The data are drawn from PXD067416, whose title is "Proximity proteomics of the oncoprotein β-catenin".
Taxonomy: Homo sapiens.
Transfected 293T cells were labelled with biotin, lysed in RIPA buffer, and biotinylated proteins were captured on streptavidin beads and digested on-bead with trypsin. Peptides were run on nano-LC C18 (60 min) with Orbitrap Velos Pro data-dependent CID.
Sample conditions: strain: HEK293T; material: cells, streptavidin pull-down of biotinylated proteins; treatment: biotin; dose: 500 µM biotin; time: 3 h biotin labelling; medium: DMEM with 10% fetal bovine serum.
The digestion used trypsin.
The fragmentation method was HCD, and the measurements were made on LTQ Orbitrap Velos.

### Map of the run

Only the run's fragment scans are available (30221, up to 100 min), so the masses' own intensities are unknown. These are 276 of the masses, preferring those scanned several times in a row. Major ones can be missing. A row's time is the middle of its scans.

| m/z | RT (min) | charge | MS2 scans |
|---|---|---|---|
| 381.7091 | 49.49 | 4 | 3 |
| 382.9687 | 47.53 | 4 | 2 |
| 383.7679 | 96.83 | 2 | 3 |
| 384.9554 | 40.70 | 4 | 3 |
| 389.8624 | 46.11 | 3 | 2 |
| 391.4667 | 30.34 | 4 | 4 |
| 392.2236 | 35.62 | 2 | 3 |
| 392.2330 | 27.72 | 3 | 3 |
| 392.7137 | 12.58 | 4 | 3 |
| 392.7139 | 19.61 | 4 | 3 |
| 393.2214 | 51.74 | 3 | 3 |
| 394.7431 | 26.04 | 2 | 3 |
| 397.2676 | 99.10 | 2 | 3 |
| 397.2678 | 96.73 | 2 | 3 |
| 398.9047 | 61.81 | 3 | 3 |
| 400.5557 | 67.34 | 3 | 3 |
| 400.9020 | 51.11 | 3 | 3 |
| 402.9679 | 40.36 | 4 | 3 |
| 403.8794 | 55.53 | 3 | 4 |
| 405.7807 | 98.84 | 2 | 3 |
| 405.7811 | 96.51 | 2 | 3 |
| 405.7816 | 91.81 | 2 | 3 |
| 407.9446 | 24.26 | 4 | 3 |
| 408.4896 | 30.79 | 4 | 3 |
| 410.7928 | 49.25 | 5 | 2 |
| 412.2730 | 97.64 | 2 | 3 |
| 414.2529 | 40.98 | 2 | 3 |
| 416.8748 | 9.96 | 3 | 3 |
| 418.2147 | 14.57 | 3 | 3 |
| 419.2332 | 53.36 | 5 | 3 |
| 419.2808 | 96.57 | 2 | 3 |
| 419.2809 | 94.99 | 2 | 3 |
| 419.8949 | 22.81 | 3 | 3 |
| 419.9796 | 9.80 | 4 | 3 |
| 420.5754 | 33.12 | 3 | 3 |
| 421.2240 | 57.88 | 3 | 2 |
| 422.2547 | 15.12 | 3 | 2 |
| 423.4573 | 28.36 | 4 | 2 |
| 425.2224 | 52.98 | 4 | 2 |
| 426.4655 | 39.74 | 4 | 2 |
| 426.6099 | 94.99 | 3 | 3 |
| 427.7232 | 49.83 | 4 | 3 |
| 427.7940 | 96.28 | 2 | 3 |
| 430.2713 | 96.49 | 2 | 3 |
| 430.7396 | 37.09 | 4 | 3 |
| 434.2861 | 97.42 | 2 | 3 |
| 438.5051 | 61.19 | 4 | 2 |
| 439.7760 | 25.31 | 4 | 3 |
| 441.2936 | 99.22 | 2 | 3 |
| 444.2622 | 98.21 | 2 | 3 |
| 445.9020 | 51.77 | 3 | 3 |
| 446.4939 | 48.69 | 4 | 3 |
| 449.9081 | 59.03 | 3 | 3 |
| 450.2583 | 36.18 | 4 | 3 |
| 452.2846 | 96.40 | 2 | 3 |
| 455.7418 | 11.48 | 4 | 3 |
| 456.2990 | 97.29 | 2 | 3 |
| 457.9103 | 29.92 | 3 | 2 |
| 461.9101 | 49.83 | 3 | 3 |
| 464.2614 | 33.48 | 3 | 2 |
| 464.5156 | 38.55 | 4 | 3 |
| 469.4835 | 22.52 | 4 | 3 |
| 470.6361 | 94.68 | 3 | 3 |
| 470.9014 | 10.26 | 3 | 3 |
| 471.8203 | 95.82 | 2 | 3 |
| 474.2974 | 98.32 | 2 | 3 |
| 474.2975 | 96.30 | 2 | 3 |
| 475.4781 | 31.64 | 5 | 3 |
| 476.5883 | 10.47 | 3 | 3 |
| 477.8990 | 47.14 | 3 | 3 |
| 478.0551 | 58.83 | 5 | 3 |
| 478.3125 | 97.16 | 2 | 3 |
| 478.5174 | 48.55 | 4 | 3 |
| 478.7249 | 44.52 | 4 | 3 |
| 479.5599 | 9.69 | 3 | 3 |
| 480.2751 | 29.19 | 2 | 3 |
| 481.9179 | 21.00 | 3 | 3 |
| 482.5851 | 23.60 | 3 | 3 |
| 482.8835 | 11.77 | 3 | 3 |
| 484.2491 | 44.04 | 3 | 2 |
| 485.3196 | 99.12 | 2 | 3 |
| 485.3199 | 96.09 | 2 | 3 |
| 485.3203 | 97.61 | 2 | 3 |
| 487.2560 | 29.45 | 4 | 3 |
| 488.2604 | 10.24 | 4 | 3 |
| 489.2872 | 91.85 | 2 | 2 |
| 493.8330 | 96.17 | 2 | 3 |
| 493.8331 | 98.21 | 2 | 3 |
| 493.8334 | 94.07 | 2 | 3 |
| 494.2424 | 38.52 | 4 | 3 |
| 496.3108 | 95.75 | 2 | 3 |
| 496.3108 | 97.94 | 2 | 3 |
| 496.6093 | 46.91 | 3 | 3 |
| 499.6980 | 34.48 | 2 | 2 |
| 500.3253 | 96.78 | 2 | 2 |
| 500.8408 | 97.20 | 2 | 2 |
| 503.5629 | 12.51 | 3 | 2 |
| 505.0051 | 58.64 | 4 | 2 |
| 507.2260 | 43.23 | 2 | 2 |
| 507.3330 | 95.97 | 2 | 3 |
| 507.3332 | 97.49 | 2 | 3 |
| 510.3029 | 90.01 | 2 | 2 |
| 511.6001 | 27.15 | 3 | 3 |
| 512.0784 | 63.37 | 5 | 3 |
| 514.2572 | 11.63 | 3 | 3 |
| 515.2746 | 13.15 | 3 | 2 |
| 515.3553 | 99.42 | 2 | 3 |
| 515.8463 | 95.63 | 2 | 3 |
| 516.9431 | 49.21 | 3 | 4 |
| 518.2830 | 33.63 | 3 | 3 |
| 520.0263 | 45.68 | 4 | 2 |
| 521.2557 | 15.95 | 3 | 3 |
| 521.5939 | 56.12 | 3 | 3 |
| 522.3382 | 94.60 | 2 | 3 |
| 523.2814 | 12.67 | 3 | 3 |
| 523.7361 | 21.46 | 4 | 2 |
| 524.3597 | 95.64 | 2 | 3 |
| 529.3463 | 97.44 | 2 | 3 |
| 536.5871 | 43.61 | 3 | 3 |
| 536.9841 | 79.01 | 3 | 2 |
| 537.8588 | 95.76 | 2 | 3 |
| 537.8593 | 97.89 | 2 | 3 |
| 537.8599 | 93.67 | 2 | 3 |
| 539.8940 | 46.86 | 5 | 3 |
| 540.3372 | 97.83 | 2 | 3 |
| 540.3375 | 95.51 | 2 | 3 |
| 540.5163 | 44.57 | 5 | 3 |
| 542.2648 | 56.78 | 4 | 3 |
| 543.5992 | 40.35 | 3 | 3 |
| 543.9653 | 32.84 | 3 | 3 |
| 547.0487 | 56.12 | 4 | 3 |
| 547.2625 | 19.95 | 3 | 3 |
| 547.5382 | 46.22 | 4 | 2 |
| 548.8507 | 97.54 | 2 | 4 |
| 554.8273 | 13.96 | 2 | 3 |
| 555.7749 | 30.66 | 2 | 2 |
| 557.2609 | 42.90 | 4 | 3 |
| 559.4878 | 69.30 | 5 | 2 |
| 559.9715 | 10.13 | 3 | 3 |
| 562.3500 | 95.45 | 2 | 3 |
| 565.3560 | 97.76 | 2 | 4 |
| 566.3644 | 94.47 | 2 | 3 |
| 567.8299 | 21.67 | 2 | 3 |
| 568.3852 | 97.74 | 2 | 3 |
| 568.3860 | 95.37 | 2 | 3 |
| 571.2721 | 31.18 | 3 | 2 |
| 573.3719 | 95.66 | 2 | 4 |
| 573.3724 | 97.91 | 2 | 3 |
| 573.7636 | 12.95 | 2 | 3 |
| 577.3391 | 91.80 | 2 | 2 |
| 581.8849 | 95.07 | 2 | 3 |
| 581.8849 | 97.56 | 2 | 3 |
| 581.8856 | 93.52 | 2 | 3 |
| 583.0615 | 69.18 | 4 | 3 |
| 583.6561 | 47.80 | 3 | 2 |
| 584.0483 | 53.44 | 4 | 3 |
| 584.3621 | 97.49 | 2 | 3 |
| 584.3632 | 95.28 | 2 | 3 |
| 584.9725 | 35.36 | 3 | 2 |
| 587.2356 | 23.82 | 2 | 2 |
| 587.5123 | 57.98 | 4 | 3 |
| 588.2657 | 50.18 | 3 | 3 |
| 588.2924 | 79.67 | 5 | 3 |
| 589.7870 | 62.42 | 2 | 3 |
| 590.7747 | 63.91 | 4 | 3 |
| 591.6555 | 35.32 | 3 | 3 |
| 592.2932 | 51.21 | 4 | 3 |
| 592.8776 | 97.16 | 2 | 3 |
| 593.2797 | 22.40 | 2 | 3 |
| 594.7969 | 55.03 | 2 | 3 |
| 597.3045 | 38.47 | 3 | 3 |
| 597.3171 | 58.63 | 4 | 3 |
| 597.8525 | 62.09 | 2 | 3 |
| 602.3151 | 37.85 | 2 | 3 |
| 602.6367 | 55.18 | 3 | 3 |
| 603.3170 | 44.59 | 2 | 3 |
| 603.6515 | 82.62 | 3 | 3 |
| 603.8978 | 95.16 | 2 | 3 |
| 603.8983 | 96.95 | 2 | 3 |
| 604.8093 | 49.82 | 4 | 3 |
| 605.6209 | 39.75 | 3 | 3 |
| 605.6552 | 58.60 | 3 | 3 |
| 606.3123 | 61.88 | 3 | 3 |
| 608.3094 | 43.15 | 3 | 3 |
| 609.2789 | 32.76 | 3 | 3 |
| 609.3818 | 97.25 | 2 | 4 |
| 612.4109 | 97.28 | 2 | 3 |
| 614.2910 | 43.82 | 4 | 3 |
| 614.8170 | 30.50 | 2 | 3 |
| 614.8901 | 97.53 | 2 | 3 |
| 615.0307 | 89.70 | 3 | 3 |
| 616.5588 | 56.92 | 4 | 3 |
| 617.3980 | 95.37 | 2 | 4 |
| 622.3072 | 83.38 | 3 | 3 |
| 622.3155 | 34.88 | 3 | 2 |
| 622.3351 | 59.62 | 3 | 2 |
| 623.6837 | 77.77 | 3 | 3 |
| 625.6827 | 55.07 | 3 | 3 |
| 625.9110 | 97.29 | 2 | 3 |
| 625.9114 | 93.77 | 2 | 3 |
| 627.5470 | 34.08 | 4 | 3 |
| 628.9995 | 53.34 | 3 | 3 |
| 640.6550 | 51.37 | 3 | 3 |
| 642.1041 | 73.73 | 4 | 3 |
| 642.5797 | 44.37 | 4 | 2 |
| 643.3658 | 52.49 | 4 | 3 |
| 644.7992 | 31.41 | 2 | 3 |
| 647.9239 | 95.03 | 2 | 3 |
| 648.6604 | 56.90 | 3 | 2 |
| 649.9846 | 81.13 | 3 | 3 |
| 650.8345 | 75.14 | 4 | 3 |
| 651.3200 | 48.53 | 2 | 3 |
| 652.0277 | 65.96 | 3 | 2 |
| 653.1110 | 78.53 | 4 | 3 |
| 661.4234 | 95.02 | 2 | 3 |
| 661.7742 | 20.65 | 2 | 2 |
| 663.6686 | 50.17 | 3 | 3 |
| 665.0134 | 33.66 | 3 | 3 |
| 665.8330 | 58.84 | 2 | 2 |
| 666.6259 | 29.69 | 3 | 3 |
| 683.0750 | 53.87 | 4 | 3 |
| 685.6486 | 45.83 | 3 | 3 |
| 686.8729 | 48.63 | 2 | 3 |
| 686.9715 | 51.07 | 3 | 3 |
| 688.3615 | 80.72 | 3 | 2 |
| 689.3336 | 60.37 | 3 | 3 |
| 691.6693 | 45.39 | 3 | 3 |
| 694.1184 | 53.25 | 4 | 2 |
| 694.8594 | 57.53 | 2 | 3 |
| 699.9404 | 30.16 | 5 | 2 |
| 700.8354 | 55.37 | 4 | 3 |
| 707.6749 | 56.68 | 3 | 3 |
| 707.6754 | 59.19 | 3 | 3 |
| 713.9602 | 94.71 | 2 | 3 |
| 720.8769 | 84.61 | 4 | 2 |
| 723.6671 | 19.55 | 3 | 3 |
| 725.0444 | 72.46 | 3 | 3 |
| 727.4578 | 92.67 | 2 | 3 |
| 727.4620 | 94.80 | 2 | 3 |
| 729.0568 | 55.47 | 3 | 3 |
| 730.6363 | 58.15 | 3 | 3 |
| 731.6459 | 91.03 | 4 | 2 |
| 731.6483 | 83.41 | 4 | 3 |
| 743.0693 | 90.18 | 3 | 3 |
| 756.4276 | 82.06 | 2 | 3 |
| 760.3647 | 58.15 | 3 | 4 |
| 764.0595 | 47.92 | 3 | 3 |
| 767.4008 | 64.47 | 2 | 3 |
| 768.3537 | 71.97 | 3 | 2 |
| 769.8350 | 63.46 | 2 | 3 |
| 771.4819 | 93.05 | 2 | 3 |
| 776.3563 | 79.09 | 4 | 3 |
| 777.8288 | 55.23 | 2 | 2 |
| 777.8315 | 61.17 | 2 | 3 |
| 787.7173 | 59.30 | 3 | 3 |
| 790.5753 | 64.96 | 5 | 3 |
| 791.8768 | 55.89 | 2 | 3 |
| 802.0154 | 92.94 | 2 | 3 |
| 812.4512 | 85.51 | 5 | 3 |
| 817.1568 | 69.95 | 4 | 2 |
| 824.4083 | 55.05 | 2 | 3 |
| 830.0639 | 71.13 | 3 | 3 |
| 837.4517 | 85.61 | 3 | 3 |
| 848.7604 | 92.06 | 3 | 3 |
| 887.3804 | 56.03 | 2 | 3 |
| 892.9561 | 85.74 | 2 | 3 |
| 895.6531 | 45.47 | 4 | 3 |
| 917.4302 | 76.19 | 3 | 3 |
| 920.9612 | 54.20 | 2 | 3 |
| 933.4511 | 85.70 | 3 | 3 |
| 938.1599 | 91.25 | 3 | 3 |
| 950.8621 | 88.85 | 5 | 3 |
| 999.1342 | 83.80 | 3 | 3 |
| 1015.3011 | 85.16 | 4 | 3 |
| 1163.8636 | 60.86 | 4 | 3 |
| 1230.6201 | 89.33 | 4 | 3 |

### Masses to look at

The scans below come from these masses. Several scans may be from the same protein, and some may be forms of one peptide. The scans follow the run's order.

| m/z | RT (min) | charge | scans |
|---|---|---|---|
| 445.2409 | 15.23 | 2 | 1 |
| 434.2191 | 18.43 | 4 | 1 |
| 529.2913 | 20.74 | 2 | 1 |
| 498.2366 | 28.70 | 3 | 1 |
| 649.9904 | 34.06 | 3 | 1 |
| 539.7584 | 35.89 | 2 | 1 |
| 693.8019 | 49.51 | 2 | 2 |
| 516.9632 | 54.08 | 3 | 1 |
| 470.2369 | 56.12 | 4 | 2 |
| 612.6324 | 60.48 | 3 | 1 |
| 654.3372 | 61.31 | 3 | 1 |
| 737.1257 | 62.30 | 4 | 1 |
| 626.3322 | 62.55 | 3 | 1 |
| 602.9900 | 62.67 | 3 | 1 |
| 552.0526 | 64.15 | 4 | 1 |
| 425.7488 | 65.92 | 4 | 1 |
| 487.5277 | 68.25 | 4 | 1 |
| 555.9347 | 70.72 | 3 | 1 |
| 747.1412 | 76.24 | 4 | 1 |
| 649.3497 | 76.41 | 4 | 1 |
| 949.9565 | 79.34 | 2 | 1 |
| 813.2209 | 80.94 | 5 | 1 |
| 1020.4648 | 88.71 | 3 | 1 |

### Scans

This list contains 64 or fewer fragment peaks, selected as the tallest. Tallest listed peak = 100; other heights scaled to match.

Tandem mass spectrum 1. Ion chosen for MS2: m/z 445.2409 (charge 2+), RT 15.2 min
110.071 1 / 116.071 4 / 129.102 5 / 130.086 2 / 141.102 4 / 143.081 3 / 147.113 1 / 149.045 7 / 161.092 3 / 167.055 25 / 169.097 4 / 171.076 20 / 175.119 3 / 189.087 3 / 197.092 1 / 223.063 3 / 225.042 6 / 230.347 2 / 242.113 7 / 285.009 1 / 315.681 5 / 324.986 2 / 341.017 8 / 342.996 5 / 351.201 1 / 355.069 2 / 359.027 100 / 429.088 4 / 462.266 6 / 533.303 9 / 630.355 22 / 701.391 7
Suggested sequence: STAPASLSR [confident]
Explained peaks: 161.092 is a2, 171.076 is b2-H2O, 175.119 is y1, 189.087 is b2, 242.113 is b3-H2O, 315.681 is y6++, 351.201 is y7++, 462.266 is y4, 533.303 is y5, 630.355 is y6, 701.391 is y7

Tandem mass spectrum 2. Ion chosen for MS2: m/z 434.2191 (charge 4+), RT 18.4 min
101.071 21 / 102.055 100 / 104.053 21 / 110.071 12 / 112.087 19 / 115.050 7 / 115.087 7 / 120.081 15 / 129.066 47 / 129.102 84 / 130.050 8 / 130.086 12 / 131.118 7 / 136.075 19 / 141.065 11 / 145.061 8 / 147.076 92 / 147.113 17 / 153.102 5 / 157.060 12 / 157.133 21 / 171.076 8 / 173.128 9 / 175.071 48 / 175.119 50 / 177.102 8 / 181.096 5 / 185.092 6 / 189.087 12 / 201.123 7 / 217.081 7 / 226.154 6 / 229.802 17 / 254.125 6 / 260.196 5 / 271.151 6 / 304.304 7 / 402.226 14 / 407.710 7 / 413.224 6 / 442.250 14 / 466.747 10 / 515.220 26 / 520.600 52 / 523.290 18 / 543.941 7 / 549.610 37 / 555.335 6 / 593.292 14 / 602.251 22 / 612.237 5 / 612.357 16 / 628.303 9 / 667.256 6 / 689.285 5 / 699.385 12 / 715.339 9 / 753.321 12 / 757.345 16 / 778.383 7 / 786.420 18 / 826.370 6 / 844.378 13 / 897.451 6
Suggested sequence: SSGGREDLESSGLQRR [fairly confident]
Explained peaks: 101.071 is imm Q, 102.055 is imm E, 112.087 is imm R-NH3, 147.076 is a2, 157.060 is b2-H2O, 175.071 is b2, 175.119 is y1, 271.151 is int(GGR), 402.226 is y7++, 442.250 is y3-NH3, 466.747 is y8++, 520.600 is y14+++, 523.290 is y9++, 549.610 is y15+++, 555.335 is y4-NH3, 612.357 is y5-NH3, 689.285 is b7, 699.385 is y6-NH3, 786.420 is y7-NH3

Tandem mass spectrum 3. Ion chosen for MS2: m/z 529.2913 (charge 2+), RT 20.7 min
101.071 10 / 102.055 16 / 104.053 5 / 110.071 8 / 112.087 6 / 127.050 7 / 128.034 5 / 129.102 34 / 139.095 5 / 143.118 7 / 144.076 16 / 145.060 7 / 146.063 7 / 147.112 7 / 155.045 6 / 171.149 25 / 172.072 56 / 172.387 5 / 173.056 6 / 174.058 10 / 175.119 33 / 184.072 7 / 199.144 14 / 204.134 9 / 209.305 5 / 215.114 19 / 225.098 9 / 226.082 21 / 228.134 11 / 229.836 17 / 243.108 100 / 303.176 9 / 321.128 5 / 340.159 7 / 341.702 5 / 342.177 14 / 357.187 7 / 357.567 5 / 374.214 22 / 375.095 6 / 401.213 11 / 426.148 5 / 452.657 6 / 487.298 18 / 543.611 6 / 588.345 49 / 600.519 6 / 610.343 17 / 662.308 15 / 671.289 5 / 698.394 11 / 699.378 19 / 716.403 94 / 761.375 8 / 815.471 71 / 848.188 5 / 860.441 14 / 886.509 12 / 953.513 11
Suggested sequence: NGAVQTIAQR [confident]
Explained peaks: 101.071 is imm Q, 112.087 is imm R-NH3, 144.076 is a2, 155.045 is b2-NH3, 172.072 is b2, 175.119 is y1, 215.114 is a3, 225.098 is b3-H2O, 226.082 is b3-NH3, 228.134 is int(VQ), 243.108 is b3, 303.176 is y2, 342.177 is b4, 357.187 is y3-NH3, 374.214 is y3, 487.298 is y4, 588.345 is y5, 698.394 is y6-H2O, 699.378 is y6-NH3, 716.403 is y6, 815.471 is y7, 886.509 is y8

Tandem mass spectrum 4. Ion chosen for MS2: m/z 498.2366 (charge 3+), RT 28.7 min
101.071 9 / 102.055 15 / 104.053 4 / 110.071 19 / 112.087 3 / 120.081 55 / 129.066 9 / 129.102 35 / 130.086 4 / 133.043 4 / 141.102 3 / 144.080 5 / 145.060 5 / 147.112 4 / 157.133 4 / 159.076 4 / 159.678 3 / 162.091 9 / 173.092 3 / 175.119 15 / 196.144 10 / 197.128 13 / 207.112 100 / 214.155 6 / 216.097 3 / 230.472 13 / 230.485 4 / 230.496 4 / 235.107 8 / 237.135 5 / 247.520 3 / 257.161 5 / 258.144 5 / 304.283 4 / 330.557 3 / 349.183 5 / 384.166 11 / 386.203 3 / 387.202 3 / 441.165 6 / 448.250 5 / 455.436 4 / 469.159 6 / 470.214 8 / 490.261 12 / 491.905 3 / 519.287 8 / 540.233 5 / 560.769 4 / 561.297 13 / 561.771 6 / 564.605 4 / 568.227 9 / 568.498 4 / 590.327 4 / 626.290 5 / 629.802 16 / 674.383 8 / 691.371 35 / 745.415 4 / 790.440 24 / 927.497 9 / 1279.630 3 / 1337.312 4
Suggested sequence: SFGGGC[Carbamidomethyl]HVTAAVSSR [confident]
Explained peaks: 110.071 is imm H, 112.087 is imm R-NH3, 120.081 is imm F, 133.043 is imm C(cam), 173.092 is int(TA), 175.119 is y1, 207.112 is a2, 235.107 is b2, 237.135 is int(HV), 258.144 is int(AVS), 349.183 is y3, 448.250 is y4, 519.287 is y5, 590.327 is y6, 629.802 is y13++, 691.371 is y7, 790.440 is y8, 927.497 is y9

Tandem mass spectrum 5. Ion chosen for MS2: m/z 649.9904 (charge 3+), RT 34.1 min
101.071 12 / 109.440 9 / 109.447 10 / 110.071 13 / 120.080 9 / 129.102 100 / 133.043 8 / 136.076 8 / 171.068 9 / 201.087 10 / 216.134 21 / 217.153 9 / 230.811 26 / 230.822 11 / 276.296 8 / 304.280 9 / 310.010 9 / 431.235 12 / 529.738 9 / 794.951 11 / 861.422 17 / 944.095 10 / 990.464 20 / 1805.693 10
Suggested sequence: SKEEQEKVEADMIQQR [fairly confident]
Explained peaks: 101.071 is imm Q, 216.134 is b2, 431.235 is y3, 861.422 is y7, 990.464 is y8

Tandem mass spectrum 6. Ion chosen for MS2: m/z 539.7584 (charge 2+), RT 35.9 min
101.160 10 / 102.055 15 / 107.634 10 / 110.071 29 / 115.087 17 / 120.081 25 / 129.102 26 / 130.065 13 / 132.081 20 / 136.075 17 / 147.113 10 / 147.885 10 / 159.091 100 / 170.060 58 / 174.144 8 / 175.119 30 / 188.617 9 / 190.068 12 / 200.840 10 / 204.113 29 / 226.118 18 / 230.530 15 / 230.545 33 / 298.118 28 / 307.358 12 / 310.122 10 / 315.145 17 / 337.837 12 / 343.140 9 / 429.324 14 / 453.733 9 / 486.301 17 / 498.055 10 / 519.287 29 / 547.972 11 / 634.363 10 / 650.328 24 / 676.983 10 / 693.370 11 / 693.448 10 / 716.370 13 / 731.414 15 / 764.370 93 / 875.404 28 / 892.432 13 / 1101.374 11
Suggested sequence: WQNMGTSVR [confident]
Explained peaks: 159.091 is imm W, 175.119 is y1, 298.118 is b2-NH3, 315.145 is b2, 519.287 is y5, 650.328 is y6, 764.370 is y7, 875.404 is y8-NH3, 892.432 is y8

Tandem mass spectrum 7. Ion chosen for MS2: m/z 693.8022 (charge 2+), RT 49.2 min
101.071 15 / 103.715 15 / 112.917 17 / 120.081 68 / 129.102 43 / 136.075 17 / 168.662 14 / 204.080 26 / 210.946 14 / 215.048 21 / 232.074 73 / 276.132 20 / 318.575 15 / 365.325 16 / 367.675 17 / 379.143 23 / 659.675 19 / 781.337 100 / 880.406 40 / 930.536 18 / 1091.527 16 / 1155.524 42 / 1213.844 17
Suggested sequence: AC[Carbamidomethyl]FQVGTSEEMK [fairly confident]
Explained peaks: 101.071 is imm Q, 120.081 is imm F, 129.102 is y1-H2O, 204.080 is a2, 232.074 is b2, 276.132 is int(FQ), 379.143 is b3, 781.337 is y7, 880.406 is y8, 1155.524 is y10

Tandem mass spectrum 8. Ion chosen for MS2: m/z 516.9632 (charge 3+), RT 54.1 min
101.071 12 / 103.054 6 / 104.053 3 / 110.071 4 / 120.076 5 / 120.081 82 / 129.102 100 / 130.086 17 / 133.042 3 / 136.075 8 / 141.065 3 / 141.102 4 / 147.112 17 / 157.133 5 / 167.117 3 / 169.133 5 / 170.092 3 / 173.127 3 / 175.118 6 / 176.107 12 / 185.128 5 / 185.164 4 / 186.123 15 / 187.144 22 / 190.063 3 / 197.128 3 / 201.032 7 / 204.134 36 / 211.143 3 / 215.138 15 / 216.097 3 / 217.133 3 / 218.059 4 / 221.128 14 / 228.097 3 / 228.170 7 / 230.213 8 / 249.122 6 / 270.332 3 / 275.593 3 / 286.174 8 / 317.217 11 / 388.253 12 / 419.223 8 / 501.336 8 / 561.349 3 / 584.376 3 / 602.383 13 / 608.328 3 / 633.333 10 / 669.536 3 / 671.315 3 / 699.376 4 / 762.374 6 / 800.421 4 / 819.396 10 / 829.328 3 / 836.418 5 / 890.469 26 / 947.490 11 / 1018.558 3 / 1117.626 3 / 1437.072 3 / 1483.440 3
Suggested sequence: FTLRDEGKTIAIGK [confident]
Explained peaks: 120.081 is imm F, 129.102 is y1-H2O, 130.086 is y1-NH3, 147.112 is y1, 157.133 is int(IA-CO), 185.128 is int(IA), 186.123 is y2-H2O, 187.144 is int(TL-CO), 197.128 is int(TL-H2O), 204.134 is y2, 215.138 is int(TL), 221.128 is a2, 249.122 is b2, 286.174 is int(TIA), 317.217 is y3, 388.253 is y4, 501.336 is y5, 584.376 is y6-H2O, 602.383 is y6, 633.333 is b5, 762.374 is b6, 819.396 is b7, 947.490 is b8

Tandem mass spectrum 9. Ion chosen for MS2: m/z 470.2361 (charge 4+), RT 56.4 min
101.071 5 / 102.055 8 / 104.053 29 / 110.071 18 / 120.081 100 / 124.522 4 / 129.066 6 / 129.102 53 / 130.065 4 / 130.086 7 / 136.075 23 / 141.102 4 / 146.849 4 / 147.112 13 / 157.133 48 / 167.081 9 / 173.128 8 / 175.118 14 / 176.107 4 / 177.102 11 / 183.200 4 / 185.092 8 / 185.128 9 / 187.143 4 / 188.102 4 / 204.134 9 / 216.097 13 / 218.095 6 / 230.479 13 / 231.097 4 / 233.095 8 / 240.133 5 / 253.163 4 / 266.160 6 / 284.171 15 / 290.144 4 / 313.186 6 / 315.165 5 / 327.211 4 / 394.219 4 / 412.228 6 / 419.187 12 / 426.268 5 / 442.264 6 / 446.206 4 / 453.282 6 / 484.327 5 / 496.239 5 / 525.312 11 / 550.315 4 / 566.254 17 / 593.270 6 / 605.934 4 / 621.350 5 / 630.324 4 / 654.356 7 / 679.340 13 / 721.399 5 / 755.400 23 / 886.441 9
Suggested sequence: AIKEMGFTNMTEIQHK [confident]
Explained peaks: 101.071 is imm Q, 102.055 is imm E, 104.053 is imm M, 110.071 is imm H, 120.081 is imm F, 129.102 is y1-H2O, 130.086 is y1-NH3, 147.112 is y1, 157.133 is a2, 185.128 is b2, 188.102 is int(TN-CO), 216.097 is int(TN), 231.097 is int(TE), 233.095 is int(MT), 266.160 is y2-H2O, 284.171 is y2, 394.219 is y3-H2O, 412.228 is y3, 442.264 is b4, 446.206 is int(KEMG), 525.312 is y4, 630.324 is b6, 654.356 is y5, 755.400 is y6, 886.441 is y7

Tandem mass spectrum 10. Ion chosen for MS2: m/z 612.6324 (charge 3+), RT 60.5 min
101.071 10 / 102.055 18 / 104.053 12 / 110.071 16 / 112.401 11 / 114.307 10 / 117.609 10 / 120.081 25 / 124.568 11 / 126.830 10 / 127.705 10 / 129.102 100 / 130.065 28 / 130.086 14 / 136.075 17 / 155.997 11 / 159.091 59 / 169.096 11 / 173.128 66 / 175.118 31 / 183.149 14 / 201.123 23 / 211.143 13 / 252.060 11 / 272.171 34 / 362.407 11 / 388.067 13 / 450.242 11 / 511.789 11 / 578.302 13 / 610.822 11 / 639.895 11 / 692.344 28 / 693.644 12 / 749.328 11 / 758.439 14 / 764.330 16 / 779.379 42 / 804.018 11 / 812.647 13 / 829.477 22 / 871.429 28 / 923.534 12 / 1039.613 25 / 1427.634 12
Suggested sequence: SLPRDTSNWSNQFQR [confident]
Explained peaks: 101.071 is imm Q, 120.081 is imm F, 159.091 is imm W, 173.128 is a2, 175.118 is y1, 201.123 is b2, 450.242 is y3, 578.302 is y4, 692.344 is y5, 779.379 is y6, 871.429 is b8

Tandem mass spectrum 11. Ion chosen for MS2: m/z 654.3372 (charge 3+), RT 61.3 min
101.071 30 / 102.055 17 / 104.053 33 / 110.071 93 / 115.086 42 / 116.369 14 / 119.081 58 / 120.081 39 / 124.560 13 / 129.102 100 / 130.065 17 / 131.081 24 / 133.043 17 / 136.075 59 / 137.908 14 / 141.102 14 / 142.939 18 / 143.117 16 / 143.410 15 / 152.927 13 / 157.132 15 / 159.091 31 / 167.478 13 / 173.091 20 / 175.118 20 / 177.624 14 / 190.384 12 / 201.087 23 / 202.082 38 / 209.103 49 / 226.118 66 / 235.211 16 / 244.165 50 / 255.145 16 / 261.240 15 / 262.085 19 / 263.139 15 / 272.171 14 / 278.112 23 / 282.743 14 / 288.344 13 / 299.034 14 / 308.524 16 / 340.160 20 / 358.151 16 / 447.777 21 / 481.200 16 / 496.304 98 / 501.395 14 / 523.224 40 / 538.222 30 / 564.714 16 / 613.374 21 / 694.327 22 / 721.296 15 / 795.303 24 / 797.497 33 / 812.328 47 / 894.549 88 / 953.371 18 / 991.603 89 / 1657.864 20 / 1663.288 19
Suggested sequence: TGPQNGWNDPPALNRVPK [fairly confident]
Explained peaks: 101.071 is imm Q, 129.102 is y1-H2O, 131.081 is a2, 159.091 is imm W, 244.165 is y2, 340.160 is int(PQN), 358.151 is int(NGW), 447.777 is y8++, 481.200 is b5-NH3, 496.304 is y9++, 538.222 is b6-NH3, 613.374 is y5, 797.497 is y7, 894.549 is y8, 953.371 is b9-NH3, 991.603 is y9

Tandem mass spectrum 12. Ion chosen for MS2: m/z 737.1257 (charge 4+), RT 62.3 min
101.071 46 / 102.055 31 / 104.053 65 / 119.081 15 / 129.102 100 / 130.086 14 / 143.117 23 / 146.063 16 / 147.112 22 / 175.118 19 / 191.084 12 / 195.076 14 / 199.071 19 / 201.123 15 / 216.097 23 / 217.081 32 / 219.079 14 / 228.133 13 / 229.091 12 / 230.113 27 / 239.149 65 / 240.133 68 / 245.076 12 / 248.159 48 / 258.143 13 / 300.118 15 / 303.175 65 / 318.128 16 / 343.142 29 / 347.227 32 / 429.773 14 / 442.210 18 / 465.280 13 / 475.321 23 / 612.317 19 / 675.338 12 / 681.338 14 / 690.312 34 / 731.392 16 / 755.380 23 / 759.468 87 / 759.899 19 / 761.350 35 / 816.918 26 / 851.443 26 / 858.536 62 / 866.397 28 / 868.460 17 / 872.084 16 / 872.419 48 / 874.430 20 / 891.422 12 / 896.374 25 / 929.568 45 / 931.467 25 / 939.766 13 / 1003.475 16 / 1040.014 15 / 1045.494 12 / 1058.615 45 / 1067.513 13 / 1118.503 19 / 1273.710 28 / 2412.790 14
Suggested sequence: QKPMNVGLSETQNGGMSQEAVGNIKVTK [confident]
Explained peaks: 101.071 is a1, 102.055 is imm E, 104.053 is imm M, 129.102 is y1-H2O, 130.086 is y1-NH3, 147.112 is y1, 191.084 is int(MS-CO), 199.071 is int(SE-H2O), 201.123 is int(LS), 216.097 is int(SQ), 217.081 is int(SE), 219.079 is int(MS), 228.133 is int(NI), 229.091 is int(NGG), 230.113 is int(TQ), 239.149 is b2-H2O, 240.133 is b2-NH3, 248.159 is y2, 258.143 is int(GLS), 300.118 is int(SET-H2O), 318.128 is int(SET), 343.142 is int(PMN), 347.227 is y3, 429.773 is y8++, 442.210 is int(PMNV), 475.321 is y4, 612.317 is int(PMNVGL), 681.338 is b6-NH3, 731.392 is y14++, 755.380 is b7, 759.468 is y7, 759.899 is y15++, 816.918 is y16++, 851.443 is b8-NH3, 858.536 is y8, 868.460 is b8, 929.568 is y9, 931.467 is y18++, 1058.615 is y10, 1067.513 is b10-NH3, 1273.710 is y12

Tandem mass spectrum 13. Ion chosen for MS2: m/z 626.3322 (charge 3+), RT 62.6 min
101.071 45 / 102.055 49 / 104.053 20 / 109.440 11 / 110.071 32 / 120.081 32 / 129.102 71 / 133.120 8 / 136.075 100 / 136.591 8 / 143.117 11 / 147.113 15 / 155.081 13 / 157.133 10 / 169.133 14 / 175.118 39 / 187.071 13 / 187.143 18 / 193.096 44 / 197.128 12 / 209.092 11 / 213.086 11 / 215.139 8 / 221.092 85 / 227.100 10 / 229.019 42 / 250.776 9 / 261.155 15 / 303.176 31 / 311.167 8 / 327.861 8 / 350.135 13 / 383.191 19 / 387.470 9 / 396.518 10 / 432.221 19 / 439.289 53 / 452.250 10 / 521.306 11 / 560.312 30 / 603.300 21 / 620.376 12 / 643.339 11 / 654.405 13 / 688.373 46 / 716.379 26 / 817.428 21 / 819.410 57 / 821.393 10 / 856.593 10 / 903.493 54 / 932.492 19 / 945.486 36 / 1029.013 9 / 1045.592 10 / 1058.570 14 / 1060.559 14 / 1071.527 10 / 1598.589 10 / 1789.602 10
Suggested sequence: NGRQFLTQLMQKEQR [confident]
Explained peaks: 101.071 is imm Q, 102.055 is imm E, 104.053 is imm M, 120.081 is imm F, 175.118 is y1, 303.176 is y2, 432.221 is y3, 560.312 is y4, 603.300 is b5, 688.373 is y5, 716.379 is b6, 817.428 is b7, 819.410 is y6, 932.492 is y7, 945.486 is b8, 1058.570 is b9, 1060.559 is y8
Probable co-eluting peptide: YGEPGEVFINK/2 at m/z 626.81, with 147.113 is y1, 221.092 is b2, 261.155 is y2, 350.135 is b3, 521.306 is y4, 620.376 is y5, 903.493 is y8

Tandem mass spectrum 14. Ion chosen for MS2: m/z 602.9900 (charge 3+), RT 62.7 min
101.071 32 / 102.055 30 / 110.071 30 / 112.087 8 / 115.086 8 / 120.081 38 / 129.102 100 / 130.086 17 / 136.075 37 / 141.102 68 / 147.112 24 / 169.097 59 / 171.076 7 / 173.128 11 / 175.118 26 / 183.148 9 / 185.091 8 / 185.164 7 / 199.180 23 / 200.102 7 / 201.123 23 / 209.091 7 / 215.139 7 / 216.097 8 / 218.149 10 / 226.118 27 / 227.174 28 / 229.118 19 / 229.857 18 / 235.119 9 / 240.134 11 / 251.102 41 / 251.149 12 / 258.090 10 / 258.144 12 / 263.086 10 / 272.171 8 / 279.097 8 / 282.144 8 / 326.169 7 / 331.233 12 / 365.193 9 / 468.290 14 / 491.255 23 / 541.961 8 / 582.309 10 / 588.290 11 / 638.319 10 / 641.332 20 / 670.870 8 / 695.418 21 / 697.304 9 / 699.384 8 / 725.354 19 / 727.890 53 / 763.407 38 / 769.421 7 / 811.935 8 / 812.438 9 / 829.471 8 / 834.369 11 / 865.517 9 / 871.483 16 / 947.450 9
Suggested sequence: [Acetyl]-AAPAGGGGSAVSVLAPNGRR [fairly confident]
Explained peaks: 112.087 is imm R-NH3, 175.118 is y1, 185.091 is b2, 282.144 is b3, 582.309 is y5-NH3, 670.870 is y14++, 699.384 is y15++, 727.890 is y16++, 763.407 is y17++, 811.935 is y18++, 812.438 is y18++ isotope

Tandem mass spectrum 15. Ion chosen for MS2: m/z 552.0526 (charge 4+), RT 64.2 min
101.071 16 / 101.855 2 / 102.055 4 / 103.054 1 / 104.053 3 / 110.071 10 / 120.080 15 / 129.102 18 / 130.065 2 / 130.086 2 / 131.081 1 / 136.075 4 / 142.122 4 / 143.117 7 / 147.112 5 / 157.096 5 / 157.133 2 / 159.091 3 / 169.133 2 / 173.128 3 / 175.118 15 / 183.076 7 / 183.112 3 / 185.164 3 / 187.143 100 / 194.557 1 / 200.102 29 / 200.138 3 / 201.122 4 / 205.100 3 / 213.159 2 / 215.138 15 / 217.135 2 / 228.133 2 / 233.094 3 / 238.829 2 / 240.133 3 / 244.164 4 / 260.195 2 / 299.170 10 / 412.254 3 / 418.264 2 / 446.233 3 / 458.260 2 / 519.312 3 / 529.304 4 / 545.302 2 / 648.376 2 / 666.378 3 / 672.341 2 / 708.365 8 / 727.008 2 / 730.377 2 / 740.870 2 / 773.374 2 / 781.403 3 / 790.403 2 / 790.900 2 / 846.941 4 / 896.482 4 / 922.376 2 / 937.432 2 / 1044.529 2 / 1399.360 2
Suggested sequence: TIAQVLVHLHRNDYVAAER [confident]
Explained peaks: 101.071 is imm Q, 102.055 is imm E, 110.071 is imm H, 136.075 is imm Y, 175.118 is y1, 185.164 is int(VL-CO), 187.143 is a2, 200.102 is int(AQ), 200.138 is int(QV-CO), 213.159 is int(VL), 215.138 is b2, 228.133 is int(QV), 299.170 is int(AQV), 412.254 is int(IAQV), 446.233 is y4, 545.302 is y5, 672.341 is y11++, 708.365 is y6, 740.870 is y12++, 781.403 is y13-H2O++, 790.403 is y13++, 790.900 is y13++ isotope, 846.941 is y14++, 896.482 is y15++, 937.432 is y8

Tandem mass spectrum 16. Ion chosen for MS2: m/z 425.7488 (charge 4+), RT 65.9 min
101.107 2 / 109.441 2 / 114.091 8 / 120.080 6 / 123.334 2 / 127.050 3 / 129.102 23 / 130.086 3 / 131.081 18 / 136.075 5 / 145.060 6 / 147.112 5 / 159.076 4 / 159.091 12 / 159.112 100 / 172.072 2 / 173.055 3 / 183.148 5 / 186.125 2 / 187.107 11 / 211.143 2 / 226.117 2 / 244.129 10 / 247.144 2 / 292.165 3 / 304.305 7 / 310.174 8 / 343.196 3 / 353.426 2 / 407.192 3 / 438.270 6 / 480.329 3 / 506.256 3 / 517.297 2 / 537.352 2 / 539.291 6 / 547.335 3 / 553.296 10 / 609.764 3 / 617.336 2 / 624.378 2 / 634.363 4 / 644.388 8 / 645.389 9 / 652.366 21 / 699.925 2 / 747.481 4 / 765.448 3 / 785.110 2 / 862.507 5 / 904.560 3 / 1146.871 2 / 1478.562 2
Suggested sequence: SVDGPIRLPIVDKYK [confident]
Explained peaks: 101.107 is imm K, 129.102 is y1-H2O, 130.086 is y1-NH3, 136.075 is imm Y, 145.060 is int(DG-CO), 147.112 is y1, 159.112 is a2, 173.055 is int(DG), 183.148 is int(PI-CO), 187.107 is b2, 211.143 is int(PI), 244.129 is int(DK), 292.165 is y2-H2O, 310.174 is y2, 343.196 is int(VDK), 407.192 is int(DKY), 438.270 is y3, 480.329 is int(PIRL), 506.256 is int(VDKY), 553.296 is y4, 652.366 is y5, 699.925 is y12++, 765.448 is y6, 862.507 is y7

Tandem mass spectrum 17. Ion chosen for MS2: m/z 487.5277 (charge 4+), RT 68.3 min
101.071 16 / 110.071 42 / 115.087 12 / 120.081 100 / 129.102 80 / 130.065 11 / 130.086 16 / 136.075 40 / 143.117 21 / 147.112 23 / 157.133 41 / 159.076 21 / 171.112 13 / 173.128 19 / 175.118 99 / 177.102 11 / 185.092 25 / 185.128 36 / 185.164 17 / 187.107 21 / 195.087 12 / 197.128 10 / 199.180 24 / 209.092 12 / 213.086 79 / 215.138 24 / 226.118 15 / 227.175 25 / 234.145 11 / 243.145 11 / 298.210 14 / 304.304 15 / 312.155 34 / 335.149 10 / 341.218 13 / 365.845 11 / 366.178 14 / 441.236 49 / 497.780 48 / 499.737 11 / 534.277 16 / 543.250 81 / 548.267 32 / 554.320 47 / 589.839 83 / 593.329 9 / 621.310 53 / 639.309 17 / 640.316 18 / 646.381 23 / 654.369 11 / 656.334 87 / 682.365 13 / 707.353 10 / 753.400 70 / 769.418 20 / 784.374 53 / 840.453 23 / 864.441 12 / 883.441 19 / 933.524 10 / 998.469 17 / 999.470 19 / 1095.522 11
Suggested sequence: NKGQDLLALIVAQHRDR [confident]
Explained peaks: 101.071 is imm Q, 110.071 is imm H, 175.118 is y1, 226.118 is b2-NH3, 243.145 is b2, 298.210 is int(LLA), 441.236 is y7++, 497.780 is y8++, 543.250 is b5, 554.320 is y9++, 589.839 is y10++, 639.309 is b6-NH3, 646.381 is y11++, 656.334 is b6, 769.418 is b7, 840.453 is b8, 864.441 is y7-NH3

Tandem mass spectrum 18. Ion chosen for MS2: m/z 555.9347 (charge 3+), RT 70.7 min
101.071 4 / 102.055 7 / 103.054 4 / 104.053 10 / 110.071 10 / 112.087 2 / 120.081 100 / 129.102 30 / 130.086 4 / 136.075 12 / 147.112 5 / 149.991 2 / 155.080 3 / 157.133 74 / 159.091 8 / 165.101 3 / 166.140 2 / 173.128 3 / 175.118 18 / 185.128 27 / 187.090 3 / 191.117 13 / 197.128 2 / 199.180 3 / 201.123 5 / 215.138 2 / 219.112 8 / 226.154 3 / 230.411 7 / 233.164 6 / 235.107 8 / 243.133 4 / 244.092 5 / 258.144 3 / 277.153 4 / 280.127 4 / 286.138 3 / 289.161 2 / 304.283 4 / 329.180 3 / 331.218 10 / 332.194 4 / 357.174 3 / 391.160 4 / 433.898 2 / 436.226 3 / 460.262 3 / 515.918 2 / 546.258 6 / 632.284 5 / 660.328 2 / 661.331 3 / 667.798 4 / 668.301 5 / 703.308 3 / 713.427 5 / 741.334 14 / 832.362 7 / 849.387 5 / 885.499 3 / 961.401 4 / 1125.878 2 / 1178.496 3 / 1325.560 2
Suggested sequence: ALFAGDIEEMEERR [confident]
Explained peaks: 102.055 is imm E, 104.053 is imm M, 112.087 is imm R-NH3, 120.081 is imm F, 157.133 is a2, 175.118 is y1, 185.128 is b2, 191.117 is int(FA-CO), 215.138 is int(IE-CO), 219.112 is int(FA), 243.133 is int(IE), 244.092 is int(AGD), 286.138 is int(GDI), 331.218 is y2, 332.194 is b3, 357.174 is int(AGDI), 391.160 is int(FAGD), 546.258 is y8++, 632.284 is y10++, 667.798 is y11++, 668.301 is y11++ isotope, 703.308 is y5-NH3, 741.334 is y12++, 832.362 is y6-NH3, 849.387 is y6, 961.401 is y7-NH3

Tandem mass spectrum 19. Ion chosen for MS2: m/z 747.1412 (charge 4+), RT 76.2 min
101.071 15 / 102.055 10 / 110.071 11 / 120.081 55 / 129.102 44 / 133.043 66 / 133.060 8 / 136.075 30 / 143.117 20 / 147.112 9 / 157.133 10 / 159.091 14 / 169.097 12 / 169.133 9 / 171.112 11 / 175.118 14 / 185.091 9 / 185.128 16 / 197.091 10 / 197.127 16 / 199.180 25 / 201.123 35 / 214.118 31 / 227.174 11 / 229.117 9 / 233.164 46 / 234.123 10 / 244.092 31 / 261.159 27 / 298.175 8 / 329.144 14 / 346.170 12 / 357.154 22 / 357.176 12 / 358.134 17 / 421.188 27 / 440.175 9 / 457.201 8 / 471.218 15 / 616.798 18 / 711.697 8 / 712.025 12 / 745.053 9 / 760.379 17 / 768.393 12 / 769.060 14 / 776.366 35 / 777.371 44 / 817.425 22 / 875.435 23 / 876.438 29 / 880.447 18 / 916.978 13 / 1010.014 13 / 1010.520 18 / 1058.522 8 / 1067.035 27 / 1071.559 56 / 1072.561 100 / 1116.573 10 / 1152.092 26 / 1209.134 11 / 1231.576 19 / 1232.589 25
Suggested sequence: VNDQLIAVNGESLLGKTNQDAMETLRR [fairly confident]
Explained peaks: 101.071 is imm Q, 102.055 is imm E, 175.118 is y1, 197.091 is b2-NH3, 214.118 is b2, 329.144 is b3, 440.175 is b4-NH3, 457.201 is b4, 711.697 is y19+++, 712.025 is y19+++ isotope, 760.379 is y13++, 768.393 is y21+++, 916.978 is y16++, 1010.014 is y18++, 1010.520 is y18++ isotope, 1058.522 is y19-NH3++, 1067.035 is y19++, 1116.573 is y20++, 1152.092 is y21++

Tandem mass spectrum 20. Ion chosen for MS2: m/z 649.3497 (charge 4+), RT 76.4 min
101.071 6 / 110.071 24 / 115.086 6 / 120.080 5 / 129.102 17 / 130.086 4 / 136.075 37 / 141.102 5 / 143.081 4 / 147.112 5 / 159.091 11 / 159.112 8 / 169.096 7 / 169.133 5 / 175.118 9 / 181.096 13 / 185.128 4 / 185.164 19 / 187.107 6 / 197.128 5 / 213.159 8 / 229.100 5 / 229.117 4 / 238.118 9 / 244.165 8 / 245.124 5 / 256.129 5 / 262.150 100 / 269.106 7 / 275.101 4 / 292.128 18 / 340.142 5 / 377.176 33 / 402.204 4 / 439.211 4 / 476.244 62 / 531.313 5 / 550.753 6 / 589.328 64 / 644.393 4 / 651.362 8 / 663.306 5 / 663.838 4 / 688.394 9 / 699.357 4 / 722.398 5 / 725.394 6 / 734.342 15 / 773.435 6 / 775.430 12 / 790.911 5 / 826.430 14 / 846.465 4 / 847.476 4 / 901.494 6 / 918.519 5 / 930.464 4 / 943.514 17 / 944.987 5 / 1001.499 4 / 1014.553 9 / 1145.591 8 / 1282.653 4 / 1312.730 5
Suggested sequence: YQGKADAPVALVVHMAPASVLVDSR [confident]
Explained peaks: 101.071 is imm Q, 110.071 is imm H, 136.075 is imm Y, 141.102 is int(AP-CO), 159.112 is int(SV-CO), 169.096 is int(AP), 169.133 is int(PV-CO), 175.118 is y1, 185.128 is int(AL), 185.164 is int(LV-CO), 187.107 is int(SV), 197.128 is int(PV), 213.159 is int(LV), 238.118 is int(PAS-H2O), 245.124 is y2-NH3, 256.129 is int(PAS), 262.150 is y2, 269.106 is int(HM), 275.101 is b2-NH3, 292.128 is b2, 340.142 is int(HMA), 377.176 is y3, 439.211 is int(VHMA), 476.244 is y4, 589.328 is y5, 663.306 is b6, 688.394 is y6, 725.394 is b14++, 734.342 is b7, 775.430 is y7, 790.911 is b15++, 826.430 is b16++, 846.465 is y8, 847.476 is y8 isotope, 930.464 is b9, 943.514 is y9, 944.987 is b19-H2O++, 1001.499 is b10, 1014.553 is y10, 1145.591 is y11, 1282.653 is y12, 1312.730 is b13

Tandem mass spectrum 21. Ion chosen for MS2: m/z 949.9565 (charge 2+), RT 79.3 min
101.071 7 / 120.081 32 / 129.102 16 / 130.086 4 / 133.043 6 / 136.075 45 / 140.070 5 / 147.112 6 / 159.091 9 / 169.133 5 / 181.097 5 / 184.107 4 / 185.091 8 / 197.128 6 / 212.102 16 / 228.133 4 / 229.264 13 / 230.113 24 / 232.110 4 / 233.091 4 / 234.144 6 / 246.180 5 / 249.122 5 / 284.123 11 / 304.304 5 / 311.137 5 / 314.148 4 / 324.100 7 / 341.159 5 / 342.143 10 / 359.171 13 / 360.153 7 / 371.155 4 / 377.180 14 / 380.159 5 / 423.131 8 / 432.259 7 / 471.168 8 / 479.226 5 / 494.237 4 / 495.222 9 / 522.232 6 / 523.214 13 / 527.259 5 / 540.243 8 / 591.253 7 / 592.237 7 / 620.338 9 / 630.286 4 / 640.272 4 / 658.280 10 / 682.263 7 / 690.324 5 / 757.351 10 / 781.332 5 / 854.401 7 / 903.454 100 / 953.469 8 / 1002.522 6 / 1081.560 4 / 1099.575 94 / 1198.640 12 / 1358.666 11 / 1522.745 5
Suggested sequence: QTFYC[Carbamidomethyl]VPVPGESTWVK isolated at M+1 [fairly confident]
Explained peaks: 101.071 is a1, 120.081 is imm F, 129.102 is y1-H2O, 130.086 is y1-NH3, 133.043 is imm C(cam), 136.075 is imm Y, 147.112 is y1, 159.091 is imm W, 169.133 is int(VP-CO), 197.128 is int(VP), 212.102 is b2-H2O, 230.113 is b2, 246.180 is y2, 249.122 is int(TF), 284.123 is int(PGE), 311.137 is int(FY), 324.100 is int(YC[Carbamidomethyl]), 359.171 is b3-H2O, 360.153 is b3-NH3, 371.155 is int(PGES), 377.180 is b3, 432.259 is y3, 471.168 is int(FYC[Carbamidomethyl]), 522.232 is b4-H2O, 523.214 is b4-NH3, 540.243 is b4, 620.338 is y5, 658.280 is int(PGESTW), 682.263 is b5-H2O, 781.332 is b6-H2O, 903.454 is y8, 1002.522 is y9, 1081.560 is y10-H2O, 1099.575 is y10, 1198.640 is y11, 1358.666 is y12

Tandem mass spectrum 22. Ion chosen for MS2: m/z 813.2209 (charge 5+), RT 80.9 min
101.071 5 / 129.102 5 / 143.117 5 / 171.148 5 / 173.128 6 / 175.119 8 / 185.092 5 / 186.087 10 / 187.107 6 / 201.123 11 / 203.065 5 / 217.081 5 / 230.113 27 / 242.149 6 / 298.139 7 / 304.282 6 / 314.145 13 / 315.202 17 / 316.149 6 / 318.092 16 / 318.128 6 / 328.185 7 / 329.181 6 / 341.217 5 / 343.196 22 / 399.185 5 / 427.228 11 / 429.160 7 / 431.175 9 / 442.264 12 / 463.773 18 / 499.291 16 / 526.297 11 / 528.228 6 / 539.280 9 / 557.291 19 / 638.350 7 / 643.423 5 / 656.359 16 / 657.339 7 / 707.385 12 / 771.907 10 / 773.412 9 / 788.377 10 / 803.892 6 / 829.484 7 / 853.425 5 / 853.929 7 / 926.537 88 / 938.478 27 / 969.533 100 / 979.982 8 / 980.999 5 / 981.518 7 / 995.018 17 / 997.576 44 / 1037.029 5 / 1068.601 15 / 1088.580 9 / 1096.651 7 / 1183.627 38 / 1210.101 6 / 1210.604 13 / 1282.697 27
Suggested sequence: GQQLVMMPNKHNVEVLGILSDDVETDTVAPGENLKIR isolated at M+2 [confident]
Explained peaks: 101.071 is imm Q, 173.128 is int(LS-CO), 175.119 is y1, 186.087 is b2, 201.123 is int(LS), 203.065 is int(SD), 217.081 is int(TD), 242.149 is int(QL), 298.139 is int(LSD-H2O), 314.145 is b3, 316.149 is int(LSD), 318.092 is int(SDD), 318.128 is int(TDT), 328.185 is int(VEV), 341.217 is int(QLV), 427.228 is b4, 431.175 is int(LSDD), 463.773 is y8++, 499.291 is y9++, 526.297 is b5, 643.423 is y5, 657.339 is b6, 707.385 is y13++, 771.907 is y14++, 788.377 is b7, 803.892 is b14++, 829.484 is y7, 853.425 is b15++, 853.929 is b15++ isotope, 926.537 is y8, 938.478 is b17++, 979.982 is y18++, 995.018 is b18++, 997.576 is y9, 1096.651 is y10, 1210.101 is b22++, 1210.604 is b22++ isotope

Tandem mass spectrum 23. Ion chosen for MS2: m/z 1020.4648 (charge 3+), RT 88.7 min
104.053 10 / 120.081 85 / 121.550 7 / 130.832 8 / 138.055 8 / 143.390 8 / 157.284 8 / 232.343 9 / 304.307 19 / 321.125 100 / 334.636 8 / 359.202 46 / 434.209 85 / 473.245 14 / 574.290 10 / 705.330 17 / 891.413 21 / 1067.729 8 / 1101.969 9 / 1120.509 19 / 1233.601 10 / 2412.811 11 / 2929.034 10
Suggested sequence: [Acetyl]-MFLMPTSSELNSGQNFLTQWMTNPSR [fairly confident]
Explained peaks: 104.053 is imm M, 120.081 is imm F, 321.125 is b2, 359.202 is y3, 434.209 is b3, 473.245 is y4, 574.290 is y5, 705.330 is y6, 891.413 is y7, 1120.509 is y9, 1233.601 is y10

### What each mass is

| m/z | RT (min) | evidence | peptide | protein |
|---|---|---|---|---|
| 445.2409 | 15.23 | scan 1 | STAPASLSR | NUP214 |
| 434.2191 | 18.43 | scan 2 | SSGGREDLESSGLQRR | JPT1 |
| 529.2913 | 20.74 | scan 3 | NGAVQTIAQR | MRPS5 |
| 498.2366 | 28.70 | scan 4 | SFGGGC[Carbamidomethyl]HVTAAVSSR | EIF4ENIF1 |
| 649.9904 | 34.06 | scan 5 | SKEEQEKVEADMIQQR | MRPS5 |
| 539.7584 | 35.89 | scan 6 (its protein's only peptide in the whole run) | WQNMGTSVR | PIMREG (rests on one peptide) |
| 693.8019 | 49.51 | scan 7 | AC[Carbamidomethyl]FQVGTSEEMK | NUP214 |
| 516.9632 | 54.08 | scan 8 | FTLRDEGKTIAIGK | GSPT1 (or a close relative) |
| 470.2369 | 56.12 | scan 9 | AIKEMGFTNMTEIQHK | DDX18 |
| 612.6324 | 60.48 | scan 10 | SLPRDTSNWSNQFQR | PARD3 |
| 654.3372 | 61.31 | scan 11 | TGPQNGWNDPPALNRVPK | SEC31A |
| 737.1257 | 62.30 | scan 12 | QKPMNVGLSETQNGGMSQEAVGNIKVTK | DDX18 |
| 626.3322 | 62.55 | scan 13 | NGRQFLTQLMQKEQR | SF3A1 |
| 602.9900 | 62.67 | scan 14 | [Acetyl]-AAPAGGGGSAVSVLAPNGRR | ASPSCR1 |
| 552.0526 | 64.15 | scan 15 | TIAQVLVHLHRNDYVAAER | NAPG |
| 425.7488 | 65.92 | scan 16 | SVDGPIRLPIVDKYK | GSPT1 |
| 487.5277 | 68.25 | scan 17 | NKGQDLLALIVAQHRDR | CHD1L |
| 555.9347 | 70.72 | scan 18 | ALFAGDIEEMEERR | ELAC2 |
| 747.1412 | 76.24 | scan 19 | VNDQLIAVNGESLLGKTNQDAMETLRR | PARD3 |
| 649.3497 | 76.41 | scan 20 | YQGKADAPVALVVHMAPASVLVDSR | ELAC2 |
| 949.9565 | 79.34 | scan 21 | QTFYC[Carbamidomethyl]VPVPGESTWVK isolated at M+1 | MCMBP |
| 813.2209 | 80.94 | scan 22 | GQQLVMMPNKHNVEVLGILSDDVETDTVAPGENLKIR isolated at M+2 | GSPT1 |
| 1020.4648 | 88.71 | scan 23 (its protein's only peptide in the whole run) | [Acetyl]-MFLMPTSSELNSGQNFLTQWMTNPSR | CPAP (rests on one peptide) |

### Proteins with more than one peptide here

- Scans 1 and 7: 2 peptides of Nuclear pore complex protein Nup214 (NUP214, P35658). These scans cover residues 727-738 and 961-969 of its 2090 residues.
- Scans 3 and 5: 2 peptides of Small ribosomal subunit protein uS5m (MRPS5, P82675). These scans cover residues 151-176 of its 430 residues.
- Scans 8, 16 and 22: 3 peptides of Eukaryotic peptide chain release factor GTP-binding subunit ERF3A (GSPT1, P15170). These scans cover residues 297-311, 329-365 and 477-490 of its 499 residues. 1 of the peptides could also come from a close relative.
- Scans 9 and 12: 2 peptides of ATP-dependent RNA helicase DDX18 (DDX18, Q9NVP1). These scans cover residues 58-85 and 193-208 of its 670 residues.
- Scans 10 and 19: 2 peptides of Partitioning defective 3 homolog (PARD3, Q8TEW0). These scans cover residues 201-215 and 638-664 of its 1356 residues.
- Scans 18 and 20: 2 peptides of Zinc phosphodiesterase ELAC protein 2 (ELAC2, Q9BQ52). These scans cover residues 329-353 and 769-782 of its 826 residues.